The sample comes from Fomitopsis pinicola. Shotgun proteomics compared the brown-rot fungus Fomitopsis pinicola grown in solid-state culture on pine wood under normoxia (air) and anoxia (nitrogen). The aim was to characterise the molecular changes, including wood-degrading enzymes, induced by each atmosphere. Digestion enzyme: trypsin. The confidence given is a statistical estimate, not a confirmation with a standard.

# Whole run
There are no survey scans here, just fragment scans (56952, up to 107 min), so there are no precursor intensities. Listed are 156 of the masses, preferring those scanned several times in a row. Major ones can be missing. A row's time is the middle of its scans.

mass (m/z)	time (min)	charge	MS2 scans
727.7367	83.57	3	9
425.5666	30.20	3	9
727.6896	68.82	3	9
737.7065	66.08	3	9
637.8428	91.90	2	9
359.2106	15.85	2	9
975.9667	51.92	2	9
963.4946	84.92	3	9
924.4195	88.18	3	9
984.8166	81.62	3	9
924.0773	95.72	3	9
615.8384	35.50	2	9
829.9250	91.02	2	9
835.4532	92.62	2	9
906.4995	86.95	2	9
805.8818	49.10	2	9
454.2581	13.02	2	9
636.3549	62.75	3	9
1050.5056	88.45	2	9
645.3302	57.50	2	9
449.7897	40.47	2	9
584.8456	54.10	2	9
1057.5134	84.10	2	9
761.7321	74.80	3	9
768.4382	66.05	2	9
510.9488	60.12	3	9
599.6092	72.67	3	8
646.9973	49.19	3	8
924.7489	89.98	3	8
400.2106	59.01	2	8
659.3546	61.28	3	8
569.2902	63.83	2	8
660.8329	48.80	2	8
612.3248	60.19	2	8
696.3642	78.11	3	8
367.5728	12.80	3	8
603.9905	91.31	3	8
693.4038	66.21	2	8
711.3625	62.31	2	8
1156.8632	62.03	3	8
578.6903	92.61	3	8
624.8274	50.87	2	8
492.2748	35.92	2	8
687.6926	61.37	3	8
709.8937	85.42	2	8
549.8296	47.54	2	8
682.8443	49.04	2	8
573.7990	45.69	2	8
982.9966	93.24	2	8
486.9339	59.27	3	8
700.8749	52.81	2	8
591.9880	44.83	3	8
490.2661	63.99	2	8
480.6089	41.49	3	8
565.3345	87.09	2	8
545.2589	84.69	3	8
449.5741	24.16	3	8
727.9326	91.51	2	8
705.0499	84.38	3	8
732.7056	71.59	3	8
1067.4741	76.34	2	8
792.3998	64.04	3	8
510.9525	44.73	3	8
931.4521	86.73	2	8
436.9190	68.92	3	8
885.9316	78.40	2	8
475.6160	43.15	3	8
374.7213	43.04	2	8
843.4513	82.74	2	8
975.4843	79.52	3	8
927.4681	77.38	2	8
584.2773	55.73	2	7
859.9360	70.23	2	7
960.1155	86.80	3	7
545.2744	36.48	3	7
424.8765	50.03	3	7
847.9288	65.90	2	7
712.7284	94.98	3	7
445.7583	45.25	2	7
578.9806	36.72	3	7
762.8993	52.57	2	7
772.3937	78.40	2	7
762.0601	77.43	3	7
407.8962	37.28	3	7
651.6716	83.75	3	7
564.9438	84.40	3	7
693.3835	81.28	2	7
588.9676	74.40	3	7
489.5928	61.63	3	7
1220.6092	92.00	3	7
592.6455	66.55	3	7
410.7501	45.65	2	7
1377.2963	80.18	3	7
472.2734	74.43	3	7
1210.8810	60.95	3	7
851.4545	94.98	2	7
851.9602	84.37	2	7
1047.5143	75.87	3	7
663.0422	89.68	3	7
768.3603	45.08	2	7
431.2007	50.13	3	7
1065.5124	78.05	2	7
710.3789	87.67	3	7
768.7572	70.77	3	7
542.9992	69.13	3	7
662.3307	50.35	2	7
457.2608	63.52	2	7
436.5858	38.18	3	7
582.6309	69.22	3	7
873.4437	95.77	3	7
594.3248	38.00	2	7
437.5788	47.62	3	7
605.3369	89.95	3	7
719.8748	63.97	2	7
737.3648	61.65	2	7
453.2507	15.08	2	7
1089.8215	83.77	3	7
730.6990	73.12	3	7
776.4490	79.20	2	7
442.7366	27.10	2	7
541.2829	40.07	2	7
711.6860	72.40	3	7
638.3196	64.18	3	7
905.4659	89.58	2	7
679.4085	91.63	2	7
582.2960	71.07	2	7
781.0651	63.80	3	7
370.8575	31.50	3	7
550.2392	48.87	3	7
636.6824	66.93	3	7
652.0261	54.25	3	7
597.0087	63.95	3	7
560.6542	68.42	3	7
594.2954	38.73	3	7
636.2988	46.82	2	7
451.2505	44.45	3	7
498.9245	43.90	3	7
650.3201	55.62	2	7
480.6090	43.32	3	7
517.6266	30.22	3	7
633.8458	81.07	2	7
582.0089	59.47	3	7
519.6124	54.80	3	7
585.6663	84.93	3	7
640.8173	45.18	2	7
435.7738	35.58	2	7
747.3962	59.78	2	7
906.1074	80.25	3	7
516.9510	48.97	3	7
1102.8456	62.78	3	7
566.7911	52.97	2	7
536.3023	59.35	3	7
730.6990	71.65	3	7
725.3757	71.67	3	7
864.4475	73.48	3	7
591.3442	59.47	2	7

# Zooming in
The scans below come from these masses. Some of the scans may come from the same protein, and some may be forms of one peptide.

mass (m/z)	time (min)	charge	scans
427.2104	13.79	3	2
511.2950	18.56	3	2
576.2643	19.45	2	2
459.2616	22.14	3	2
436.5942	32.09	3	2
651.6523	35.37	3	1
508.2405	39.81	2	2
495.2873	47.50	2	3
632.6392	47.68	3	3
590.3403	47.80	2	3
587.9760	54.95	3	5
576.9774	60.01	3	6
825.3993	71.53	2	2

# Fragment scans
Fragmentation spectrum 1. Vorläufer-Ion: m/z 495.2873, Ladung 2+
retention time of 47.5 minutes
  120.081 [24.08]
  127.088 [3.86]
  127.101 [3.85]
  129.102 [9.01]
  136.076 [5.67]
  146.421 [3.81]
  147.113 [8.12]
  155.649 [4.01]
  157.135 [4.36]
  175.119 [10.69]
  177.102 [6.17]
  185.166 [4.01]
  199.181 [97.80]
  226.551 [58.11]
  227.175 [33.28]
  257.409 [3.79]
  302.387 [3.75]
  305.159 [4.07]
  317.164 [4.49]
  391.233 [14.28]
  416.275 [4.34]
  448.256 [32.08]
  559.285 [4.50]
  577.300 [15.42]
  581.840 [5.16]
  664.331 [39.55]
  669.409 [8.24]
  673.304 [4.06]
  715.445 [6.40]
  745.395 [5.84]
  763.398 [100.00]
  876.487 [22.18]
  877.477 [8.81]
Proposed sequence: IIVSEGPFK
How sure: 99%
What each peak is:
147.113	y1
391.233	y3
448.256	y4
577.300	y5
664.331	y6
763.398	y7
876.487	y8
227.175	b2
129.102	y1-H2O
559.285	y5-H2O
745.395	y7-H2O
199.181	a2
120.081	immonium F

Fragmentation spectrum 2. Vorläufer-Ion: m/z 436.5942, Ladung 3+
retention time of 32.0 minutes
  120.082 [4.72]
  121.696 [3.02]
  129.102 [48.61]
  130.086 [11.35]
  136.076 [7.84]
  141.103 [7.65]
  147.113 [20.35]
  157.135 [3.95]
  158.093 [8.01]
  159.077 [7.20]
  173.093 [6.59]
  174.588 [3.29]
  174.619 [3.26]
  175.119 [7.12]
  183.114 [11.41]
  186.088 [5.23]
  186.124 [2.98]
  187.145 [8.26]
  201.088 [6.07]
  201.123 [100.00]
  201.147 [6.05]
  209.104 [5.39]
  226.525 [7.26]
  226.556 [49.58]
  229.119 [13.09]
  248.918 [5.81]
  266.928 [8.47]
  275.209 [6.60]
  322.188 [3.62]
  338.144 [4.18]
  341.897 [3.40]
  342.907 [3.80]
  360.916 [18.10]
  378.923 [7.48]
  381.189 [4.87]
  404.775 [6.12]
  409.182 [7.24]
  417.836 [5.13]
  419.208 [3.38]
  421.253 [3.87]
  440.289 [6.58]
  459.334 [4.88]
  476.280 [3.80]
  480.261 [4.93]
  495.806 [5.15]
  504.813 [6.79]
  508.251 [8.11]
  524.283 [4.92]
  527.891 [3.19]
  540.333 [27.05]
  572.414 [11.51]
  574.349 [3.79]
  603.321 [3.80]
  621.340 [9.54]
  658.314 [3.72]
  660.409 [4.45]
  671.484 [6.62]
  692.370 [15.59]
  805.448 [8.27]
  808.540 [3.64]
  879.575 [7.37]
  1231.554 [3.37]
Proposed sequence: DLAEAHVLAIKK
How sure: 99%
What each peak is:
147.113	y1
275.209	y2
459.334	y4
572.414	y5
671.484	y6
808.540	y7
404.775	y7^2
879.575	y8
440.289	y8^2
504.813	y9^2
540.333	y10^2
229.119	b2
129.102	y1-H2O
130.086	y1-NH3
495.806	y9-H2O^2
201.123	a2
338.144	internal-EAH
409.182	internal-AEAH
421.253	internal-AHVL

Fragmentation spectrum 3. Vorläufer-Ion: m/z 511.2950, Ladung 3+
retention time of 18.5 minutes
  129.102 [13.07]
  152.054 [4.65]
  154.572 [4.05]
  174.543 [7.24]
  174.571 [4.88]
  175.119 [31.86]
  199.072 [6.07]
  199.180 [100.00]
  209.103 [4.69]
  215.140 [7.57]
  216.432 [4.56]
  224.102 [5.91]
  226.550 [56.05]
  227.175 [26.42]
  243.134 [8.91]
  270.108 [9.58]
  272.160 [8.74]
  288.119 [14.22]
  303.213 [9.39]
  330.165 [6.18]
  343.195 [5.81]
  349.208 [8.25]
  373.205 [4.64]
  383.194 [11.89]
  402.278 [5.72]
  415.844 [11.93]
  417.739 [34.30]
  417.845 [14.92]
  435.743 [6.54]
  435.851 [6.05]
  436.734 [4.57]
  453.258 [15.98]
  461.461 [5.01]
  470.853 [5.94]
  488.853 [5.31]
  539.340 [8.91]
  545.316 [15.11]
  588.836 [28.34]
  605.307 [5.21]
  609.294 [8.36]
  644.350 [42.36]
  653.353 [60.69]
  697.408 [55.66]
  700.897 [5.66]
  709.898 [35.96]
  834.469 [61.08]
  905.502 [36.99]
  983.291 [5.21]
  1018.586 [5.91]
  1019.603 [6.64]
Proposed sequence: ILESALAHGTHVKR
How sure: 99%
What each peak is:
175.119	y1
303.213	y2
402.278	y3
539.340	y4
697.408	y6
349.208	y6^2
834.469	y7
417.739	y7^2
905.502	y8
453.258	y8^2
1018.586	y9
545.316	y10^2
588.836	y11^2
653.353	y12^2
709.898	y13^2
227.175	b2
644.350	y12-H2O^2
700.897	y13-H2O^2
199.180	a2
209.103	internal-AH
215.140	internal-LE-CO
243.134	internal-LE
270.108	internal-ESA-H2O
272.160	internal-SAL
288.119	internal-ESA
330.165	internal-LES
343.195	internal-SALA

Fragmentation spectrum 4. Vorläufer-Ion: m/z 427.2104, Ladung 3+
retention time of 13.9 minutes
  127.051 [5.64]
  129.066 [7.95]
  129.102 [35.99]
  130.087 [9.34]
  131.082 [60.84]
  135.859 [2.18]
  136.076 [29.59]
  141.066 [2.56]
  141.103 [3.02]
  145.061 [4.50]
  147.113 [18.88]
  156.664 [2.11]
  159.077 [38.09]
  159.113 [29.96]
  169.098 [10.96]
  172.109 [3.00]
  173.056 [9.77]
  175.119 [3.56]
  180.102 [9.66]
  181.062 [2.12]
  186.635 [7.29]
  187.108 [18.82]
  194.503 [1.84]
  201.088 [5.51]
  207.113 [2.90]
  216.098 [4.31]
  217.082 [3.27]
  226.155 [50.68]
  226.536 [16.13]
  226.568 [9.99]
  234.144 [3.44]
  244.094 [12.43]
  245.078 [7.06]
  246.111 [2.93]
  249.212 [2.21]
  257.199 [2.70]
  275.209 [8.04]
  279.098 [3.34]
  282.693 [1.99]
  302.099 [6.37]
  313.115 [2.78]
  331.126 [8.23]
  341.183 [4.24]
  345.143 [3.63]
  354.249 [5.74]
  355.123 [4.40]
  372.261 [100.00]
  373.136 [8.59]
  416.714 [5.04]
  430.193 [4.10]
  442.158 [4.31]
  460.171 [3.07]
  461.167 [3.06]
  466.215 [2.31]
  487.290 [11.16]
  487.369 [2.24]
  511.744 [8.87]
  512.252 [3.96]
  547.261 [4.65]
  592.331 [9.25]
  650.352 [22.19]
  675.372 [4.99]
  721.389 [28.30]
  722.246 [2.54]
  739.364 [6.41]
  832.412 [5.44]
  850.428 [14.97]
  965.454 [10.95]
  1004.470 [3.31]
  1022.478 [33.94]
Proposed sequence: VSAGDEAYDPKK
How sure: 99%
What each peak is:
147.113	y1
275.209	y2
372.261	y3
186.635	y3^2
487.290	y4
650.352	y5
721.389	y6
850.428	y7
965.454	y8
1022.478	y9
511.744	y9^2
547.261	y10^2
187.108	b2
430.193	b5
129.102	y1-H2O
130.087	y1-NH3
257.199	y2-H2O
354.249	y3-H2O
832.412	y7-H2O
416.714	y7-H2O^2
1004.470	y9-H2O
169.098	b2-H2O
159.113	a2
129.066	internal-AG
131.082	internal-SA-CO
141.066	internal-SA-H2O
145.061	internal-GD-CO
159.077	internal-SA
173.056	internal-GD
201.088	internal-EA
216.098	internal-SAG
217.082	internal-DE-CO
226.155	internal-PK
244.094	internal-AGD
245.078	internal-DE
279.098	internal-YD
302.099	internal-GDE
331.126	internal-SAGD
341.183	internal-DPK
373.136	internal-AGDE
136.076	immonium Y

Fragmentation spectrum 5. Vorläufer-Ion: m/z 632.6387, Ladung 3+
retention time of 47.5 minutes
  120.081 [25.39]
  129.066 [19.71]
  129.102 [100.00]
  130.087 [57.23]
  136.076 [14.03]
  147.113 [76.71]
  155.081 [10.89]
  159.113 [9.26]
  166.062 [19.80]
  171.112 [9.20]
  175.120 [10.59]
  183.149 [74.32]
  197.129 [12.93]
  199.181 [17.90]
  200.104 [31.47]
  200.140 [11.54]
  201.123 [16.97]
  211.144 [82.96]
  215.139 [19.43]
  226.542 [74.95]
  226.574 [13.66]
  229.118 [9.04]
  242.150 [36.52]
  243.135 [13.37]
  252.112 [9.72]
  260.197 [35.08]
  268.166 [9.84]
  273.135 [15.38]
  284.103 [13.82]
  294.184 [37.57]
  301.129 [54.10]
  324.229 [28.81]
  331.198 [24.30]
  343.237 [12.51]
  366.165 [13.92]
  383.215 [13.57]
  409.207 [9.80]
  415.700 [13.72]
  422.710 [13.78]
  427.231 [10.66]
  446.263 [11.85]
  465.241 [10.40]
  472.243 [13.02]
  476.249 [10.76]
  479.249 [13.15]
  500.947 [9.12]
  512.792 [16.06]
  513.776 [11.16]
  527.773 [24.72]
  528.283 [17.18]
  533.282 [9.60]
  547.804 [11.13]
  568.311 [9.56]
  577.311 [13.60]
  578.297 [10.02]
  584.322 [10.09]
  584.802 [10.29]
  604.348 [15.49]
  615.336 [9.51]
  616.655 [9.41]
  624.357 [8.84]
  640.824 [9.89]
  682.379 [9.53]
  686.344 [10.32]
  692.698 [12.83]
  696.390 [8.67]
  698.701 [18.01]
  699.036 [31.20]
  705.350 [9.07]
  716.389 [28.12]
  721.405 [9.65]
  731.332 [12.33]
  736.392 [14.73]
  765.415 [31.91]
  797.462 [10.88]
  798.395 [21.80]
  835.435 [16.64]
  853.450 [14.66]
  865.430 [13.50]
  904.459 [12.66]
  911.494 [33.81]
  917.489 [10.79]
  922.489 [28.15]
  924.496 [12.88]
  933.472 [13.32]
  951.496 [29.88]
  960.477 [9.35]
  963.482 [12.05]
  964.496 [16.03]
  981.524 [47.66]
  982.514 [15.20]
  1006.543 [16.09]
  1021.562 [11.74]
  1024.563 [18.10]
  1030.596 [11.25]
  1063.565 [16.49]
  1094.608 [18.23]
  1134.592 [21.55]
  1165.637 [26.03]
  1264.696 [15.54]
Proposed sequence: YHSVEEGTKDIVEDFK
How sure: 90%
What each peak is:
147.113	y1
294.184	y2
409.207	y3
865.430	y7
640.824	y11^2
705.350	y12^2
798.395	y14^2
301.129	b2
129.102	y1-H2O
130.087	y1-NH3
273.135	a2
120.081	immonium F
136.076	immonium Y

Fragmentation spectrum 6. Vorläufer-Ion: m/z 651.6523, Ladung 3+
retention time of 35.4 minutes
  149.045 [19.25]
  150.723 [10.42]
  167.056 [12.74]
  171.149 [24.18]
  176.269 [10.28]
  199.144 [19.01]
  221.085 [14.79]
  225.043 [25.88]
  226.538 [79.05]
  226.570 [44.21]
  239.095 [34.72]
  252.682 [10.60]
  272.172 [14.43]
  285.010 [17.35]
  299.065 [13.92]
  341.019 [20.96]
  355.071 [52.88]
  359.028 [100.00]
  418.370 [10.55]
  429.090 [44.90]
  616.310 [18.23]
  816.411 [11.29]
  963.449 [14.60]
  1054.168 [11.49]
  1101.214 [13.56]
Proposed sequence: VVVTSSC(+57.02)ASVM(+15.99)TVQSEPR
How sure: 90%
What each peak is:
272.172	y2
616.310	y5
816.411	y7
963.449	y8
199.144	b2
171.149	a2

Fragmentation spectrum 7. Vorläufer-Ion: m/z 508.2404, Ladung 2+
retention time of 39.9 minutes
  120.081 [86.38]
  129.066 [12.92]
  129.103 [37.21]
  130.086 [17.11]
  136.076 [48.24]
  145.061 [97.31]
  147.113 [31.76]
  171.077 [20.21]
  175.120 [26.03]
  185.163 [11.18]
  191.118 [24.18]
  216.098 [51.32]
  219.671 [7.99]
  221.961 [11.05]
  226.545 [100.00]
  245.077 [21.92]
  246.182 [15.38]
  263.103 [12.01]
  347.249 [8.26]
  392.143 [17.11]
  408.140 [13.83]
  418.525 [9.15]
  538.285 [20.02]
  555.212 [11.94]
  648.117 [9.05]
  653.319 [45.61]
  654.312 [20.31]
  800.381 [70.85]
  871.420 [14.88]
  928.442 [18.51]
Proposed sequence: SGAFDEYVK
How sure: 99%
What each peak is:
147.113	y1
246.182	y2
538.285	y4
653.319	y5
800.381	y6
871.420	y7
928.442	y8
145.061	b2
216.098	b3
129.103	y1-H2O
130.086	y1-NH3
129.066	internal-GA
245.077	internal-DE
263.103	internal-FD
392.143	internal-FDE
408.140	internal-DEY
555.212	internal-FDEY
120.081	immonium F
136.076	immonium Y

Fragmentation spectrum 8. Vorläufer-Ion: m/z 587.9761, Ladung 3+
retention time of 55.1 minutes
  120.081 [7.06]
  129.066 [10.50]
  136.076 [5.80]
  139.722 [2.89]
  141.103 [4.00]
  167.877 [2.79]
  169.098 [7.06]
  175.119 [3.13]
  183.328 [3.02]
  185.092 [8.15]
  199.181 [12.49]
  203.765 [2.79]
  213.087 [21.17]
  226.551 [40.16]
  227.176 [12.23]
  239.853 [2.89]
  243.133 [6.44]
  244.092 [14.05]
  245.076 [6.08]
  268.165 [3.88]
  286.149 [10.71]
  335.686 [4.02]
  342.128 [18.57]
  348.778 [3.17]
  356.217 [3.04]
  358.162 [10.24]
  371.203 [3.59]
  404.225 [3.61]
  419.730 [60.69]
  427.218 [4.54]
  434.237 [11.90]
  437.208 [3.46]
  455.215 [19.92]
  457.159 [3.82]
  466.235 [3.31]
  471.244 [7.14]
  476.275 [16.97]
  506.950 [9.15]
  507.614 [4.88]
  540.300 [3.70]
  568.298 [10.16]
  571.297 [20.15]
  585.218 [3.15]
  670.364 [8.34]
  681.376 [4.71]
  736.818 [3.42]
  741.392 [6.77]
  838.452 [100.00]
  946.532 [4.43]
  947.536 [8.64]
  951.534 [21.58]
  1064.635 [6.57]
Proposed sequence: AGDPDELIIPAVHGTTR
How sure: 99%
What each peak is:
175.119	y1
434.237	y4
571.297	y5
286.149	y5^2
670.364	y6
335.686	y6^2
741.392	y7
371.203	y7^2
838.452	y8
419.730	y8^2
951.534	y9
476.275	y9^2
1064.635	y10
506.950	y14^3
129.066	b2
244.092	b3
585.218	b6
141.103	internal-PA-CO
169.098	internal-PA
185.092	internal-DP-CO
199.181	internal-LI-CO
213.087	internal-DP
227.176	internal-LI
243.133	internal-EL
245.076	internal-DE
268.165	internal-PAV
342.128	internal-PDE
356.217	internal-ELI
358.162	internal-DEL
455.215	internal-PDEL
457.159	internal-DPDE
471.244	internal-DELI
568.298	internal-PDELI

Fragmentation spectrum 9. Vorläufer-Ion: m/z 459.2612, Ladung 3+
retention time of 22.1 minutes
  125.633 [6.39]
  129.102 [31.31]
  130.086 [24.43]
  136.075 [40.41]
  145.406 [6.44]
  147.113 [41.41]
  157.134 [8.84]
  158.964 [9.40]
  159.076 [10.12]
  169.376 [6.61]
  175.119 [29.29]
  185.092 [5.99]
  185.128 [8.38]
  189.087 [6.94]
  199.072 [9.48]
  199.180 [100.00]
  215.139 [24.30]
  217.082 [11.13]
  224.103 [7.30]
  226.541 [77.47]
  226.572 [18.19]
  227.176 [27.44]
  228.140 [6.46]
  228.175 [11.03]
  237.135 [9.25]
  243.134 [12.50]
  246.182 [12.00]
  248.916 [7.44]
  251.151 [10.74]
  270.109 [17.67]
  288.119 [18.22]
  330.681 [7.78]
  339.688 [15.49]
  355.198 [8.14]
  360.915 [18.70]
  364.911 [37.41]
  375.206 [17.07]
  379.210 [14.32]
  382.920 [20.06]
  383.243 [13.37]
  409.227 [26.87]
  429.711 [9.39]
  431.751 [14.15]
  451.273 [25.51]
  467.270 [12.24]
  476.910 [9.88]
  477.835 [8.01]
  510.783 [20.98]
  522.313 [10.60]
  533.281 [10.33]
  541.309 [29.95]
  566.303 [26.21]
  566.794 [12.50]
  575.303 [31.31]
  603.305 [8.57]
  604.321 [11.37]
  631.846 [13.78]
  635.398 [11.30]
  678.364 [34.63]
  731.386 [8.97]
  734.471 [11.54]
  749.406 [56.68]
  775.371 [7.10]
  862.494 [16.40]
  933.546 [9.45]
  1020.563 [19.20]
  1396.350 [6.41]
Against scan 3, this peptide measures about 156.10 Da lighter. Shared peaks include that scan's b2. Moved by the same mass: that scan's y2 to 147.113 (y1 here), y3 to 246.182 (y2 here), y4 to 383.243 (y3 here), y6 to 541.309 (y5 here), y7 to 678.364 (y6 here).
Proposed sequence: ILESALAHGTHVK
How sure: 99%
What each peak is:
147.113	y1
246.182	y2
383.243	y3
541.309	y5
678.364	y6
339.688	y6^2
749.406	y7
375.206	y7^2
862.494	y8
431.751	y8^2
467.270	y9^2
1020.563	y10
510.783	y10^2
575.303	y11^2
631.846	y12^2
227.176	b2
129.102	y1-H2O
130.086	y1-NH3
330.681	y6-H2O^2
731.386	y7-H2O
566.303	y11-H2O^2
566.794	y11-NH3^2
409.227	b8-H2O^2
199.180	a2
157.134	internal-AL-CO
159.076	internal-SA
185.128	internal-AL
189.087	internal-ES-CO
199.072	internal-ES-H2O
215.139	internal-LE-CO
217.082	internal-ES
237.135	internal-HV
243.134	internal-LE
270.109	internal-ESA-H2O
288.119	internal-ESA
379.210	internal-LAHG

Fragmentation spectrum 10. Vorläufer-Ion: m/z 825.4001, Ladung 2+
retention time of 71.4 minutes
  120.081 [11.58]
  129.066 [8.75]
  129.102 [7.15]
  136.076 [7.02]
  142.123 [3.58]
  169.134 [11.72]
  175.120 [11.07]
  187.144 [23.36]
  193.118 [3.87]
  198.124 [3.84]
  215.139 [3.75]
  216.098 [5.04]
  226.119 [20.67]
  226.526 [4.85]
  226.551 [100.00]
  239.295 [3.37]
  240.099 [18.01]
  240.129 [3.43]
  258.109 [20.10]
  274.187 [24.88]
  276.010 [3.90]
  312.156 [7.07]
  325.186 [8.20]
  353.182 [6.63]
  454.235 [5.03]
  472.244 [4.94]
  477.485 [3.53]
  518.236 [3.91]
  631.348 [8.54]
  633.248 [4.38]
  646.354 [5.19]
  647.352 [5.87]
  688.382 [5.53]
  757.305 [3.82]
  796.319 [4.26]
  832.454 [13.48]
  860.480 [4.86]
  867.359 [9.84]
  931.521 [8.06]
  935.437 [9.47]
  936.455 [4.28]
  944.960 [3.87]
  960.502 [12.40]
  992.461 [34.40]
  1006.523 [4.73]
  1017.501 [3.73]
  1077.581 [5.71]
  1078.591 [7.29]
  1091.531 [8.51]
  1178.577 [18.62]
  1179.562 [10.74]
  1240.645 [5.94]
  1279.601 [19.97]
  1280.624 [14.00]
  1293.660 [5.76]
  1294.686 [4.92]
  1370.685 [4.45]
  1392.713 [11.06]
Proposed sequence: EQLTSVGSC(+57.02)WIDVR
How sure: 99%
What each peak is:
175.120	y1
274.187	y2
688.382	y5
935.437	y7
992.461	y8
1091.531	y9
1178.577	y10
1279.601	y11
1392.713	y12
258.109	b2
472.244	b4
240.099	b2-H2O
353.182	b3-H2O
454.235	b4-H2O

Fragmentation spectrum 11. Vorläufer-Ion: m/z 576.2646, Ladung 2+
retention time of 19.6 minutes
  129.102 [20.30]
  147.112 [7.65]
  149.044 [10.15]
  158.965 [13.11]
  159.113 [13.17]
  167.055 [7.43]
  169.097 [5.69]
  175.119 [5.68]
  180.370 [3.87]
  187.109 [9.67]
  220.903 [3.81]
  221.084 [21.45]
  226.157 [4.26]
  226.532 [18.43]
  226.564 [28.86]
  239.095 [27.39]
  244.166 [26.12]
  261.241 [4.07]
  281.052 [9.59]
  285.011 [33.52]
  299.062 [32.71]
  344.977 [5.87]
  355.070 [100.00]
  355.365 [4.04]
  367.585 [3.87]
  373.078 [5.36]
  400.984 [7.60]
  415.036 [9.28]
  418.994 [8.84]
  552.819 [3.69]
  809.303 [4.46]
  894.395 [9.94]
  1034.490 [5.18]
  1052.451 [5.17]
Relative to scan 4, this peptide measures about 128.09 Da lighter. Recurring here: scan 4's b2 and y1. Shifted by that mass: scan 4's y3 to 244.166 (y2 here), y9 to 894.395 (y8 here).
Proposed sequence: VSAGDEAYDPK
How sure: 99%
What each peak is:
147.112	y1
244.166	y2
894.395	y8
1052.451	y10
187.109	b2
129.102	y1-H2O
226.157	y2-H2O
169.097	b2-H2O
159.113	a2

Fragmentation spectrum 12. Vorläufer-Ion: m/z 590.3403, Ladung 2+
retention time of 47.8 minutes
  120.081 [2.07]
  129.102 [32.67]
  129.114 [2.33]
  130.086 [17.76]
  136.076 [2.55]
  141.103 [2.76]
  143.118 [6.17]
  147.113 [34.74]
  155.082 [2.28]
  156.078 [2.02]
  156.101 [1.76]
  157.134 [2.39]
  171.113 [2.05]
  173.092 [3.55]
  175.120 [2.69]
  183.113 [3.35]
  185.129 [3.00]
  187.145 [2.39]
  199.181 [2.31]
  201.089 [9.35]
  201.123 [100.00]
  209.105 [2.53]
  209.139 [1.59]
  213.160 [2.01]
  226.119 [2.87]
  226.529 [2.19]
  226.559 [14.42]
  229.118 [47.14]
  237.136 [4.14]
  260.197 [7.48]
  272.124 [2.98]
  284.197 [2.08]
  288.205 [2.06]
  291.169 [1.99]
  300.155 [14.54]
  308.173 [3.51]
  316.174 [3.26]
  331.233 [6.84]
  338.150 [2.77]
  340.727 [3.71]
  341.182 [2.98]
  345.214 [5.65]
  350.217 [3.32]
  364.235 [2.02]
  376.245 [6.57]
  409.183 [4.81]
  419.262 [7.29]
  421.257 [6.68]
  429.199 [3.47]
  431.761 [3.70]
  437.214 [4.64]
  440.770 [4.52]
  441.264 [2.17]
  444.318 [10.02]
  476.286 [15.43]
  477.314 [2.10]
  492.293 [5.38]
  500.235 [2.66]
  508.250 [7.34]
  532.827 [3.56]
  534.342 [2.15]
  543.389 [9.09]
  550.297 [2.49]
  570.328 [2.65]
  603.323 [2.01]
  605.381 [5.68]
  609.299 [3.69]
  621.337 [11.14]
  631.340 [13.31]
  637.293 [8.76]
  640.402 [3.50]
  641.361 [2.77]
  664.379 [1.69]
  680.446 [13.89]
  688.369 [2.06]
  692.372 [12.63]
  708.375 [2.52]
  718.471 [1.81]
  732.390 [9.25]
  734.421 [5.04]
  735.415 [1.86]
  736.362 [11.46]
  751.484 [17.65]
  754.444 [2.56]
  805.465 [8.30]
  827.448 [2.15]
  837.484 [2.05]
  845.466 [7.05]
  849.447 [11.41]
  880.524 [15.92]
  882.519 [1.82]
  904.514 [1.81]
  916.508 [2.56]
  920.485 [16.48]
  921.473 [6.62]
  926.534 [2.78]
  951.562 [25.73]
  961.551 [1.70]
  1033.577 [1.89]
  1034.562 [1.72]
Relative to scan 2, this peptide measures about 128.09 Da lighter. The peaks in common include that scan's b2 and y1. Moved by the same mass, divided by the ion's charge: scan 2's y4 to 331.233 (y3 here), y5 to 444.318 (y4 here), y6 to 543.389 (y5 here), y7 to 680.446 (y6 here), y7^2 to 340.727 (y6^2 here).
Proposed sequence: DLAEAHVLAIK
How sure: 99%
What each peak is:
147.113	y1
260.197	y2
331.233	y3
444.318	y4
543.389	y5
680.446	y6
340.727	y6^2
751.484	y7
376.245	y7^2
880.524	y8
440.770	y8^2
951.562	y9
476.286	y9^2
532.827	y10^2
229.118	b2
300.155	b3
429.199	b4
500.235	b5
637.293	b6
736.362	b7
849.447	b8
920.485	b9
1033.577	b10
129.102	y1-H2O
130.086	y1-NH3
431.761	y8-H2O^2
201.123	a2
609.299	a6
157.134	internal-LA-CO
173.092	internal-AE-CO
185.129	internal-LA
201.089	internal-AE
209.105	internal-AH
209.139	internal-HV-CO
213.160	internal-VL
237.136	internal-HV
272.124	internal-AEA
284.197	internal-VLA
308.173	internal-AHV
350.217	internal-HVL
409.183	internal-AEAH
421.257	internal-AHVL
437.214	internal-EAHV
Probable second peptide in the scan: GLKLDLNTALTPDKGSK/3 at m/z 591.00, with b2 171.113, y3 291.169, y4 419.262, y6 631.340, b6 640.402, y7 732.390, b7 754.444, y9 916.508, b9 926.534

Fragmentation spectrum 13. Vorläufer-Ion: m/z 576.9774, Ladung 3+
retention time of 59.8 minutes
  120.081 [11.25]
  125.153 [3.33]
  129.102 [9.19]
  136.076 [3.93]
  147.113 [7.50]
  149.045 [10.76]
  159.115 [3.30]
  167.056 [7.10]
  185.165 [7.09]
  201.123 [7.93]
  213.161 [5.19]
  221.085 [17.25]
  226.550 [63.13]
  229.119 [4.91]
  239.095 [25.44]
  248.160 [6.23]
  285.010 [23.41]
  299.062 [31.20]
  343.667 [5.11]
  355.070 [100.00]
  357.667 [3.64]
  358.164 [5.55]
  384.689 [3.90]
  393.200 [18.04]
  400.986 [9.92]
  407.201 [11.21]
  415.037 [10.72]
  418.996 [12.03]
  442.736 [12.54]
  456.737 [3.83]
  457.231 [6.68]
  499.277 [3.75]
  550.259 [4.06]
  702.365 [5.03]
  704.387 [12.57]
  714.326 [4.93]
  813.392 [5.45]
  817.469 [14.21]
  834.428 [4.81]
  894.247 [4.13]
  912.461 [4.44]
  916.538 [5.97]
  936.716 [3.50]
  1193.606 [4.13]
Proposed sequence: HGDKFEVVIVEDITK
How sure: 90%
What each peak is:
147.113	y1
248.160	y2
704.387	y6
817.469	y7
916.538	y8
714.326	b6
357.667	b6^2
813.392	b7
407.201	b7^2
912.461	b8
456.737	b8^2
129.102	y1-H2O
120.081	immonium F

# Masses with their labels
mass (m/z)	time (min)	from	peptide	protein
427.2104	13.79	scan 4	VSAGDEAYDPKK	NAD-binding protein (S8F2T9)
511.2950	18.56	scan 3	ILESALAHGTHVKR	NAD-binding protein (S8F2T9)
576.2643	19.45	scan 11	VSAGDEAYDPK	NAD-binding protein (S8F2T9)
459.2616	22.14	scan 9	ILESALAHGTHVK	NAD-binding protein (S8F2T9)
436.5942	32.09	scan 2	DLAEAHVLAIKK	NAD-binding protein (S8F2T9)
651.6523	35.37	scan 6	VVVTSSC(+57.02)ASVM(+15.99)TVQSEPR	NAD-binding protein (S8F2T9)
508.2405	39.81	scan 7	SGAFDEYVK	NAD-binding protein (S8F2T9)
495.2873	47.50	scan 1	IIVSEGPFK	NAD-binding protein (S8F2T9)
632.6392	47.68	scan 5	YHSVEEGTKDIVEDFK	NAD-binding protein (S8F2T9)
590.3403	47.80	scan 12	DLAEAHVLAIK	NAD-binding protein (S8F2T9)
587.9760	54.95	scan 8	AGDPDELIIPAVHGTTR	NAD-binding protein (S8F2T9)
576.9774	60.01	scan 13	HGDKFEVVIVEDITK	NAD-binding protein (S8F2T9)
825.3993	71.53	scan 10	EQLTSVGSC(+57.02)WIDVR	NAD-binding protein (S8F2T9)

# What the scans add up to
- Scans 1, 2, 3, 4, 5, 6, 7, 8, 9, 10, 11, 12 and 13: 13 peptides of NAD-binding protein (FOMPIDRAFT_162620, S8F2T9, Fomitopsis schrenkii). These scans cover residues 53-76, 92-140, 235-260, 268-276, 291-302 and 322-337 of its 342 residues.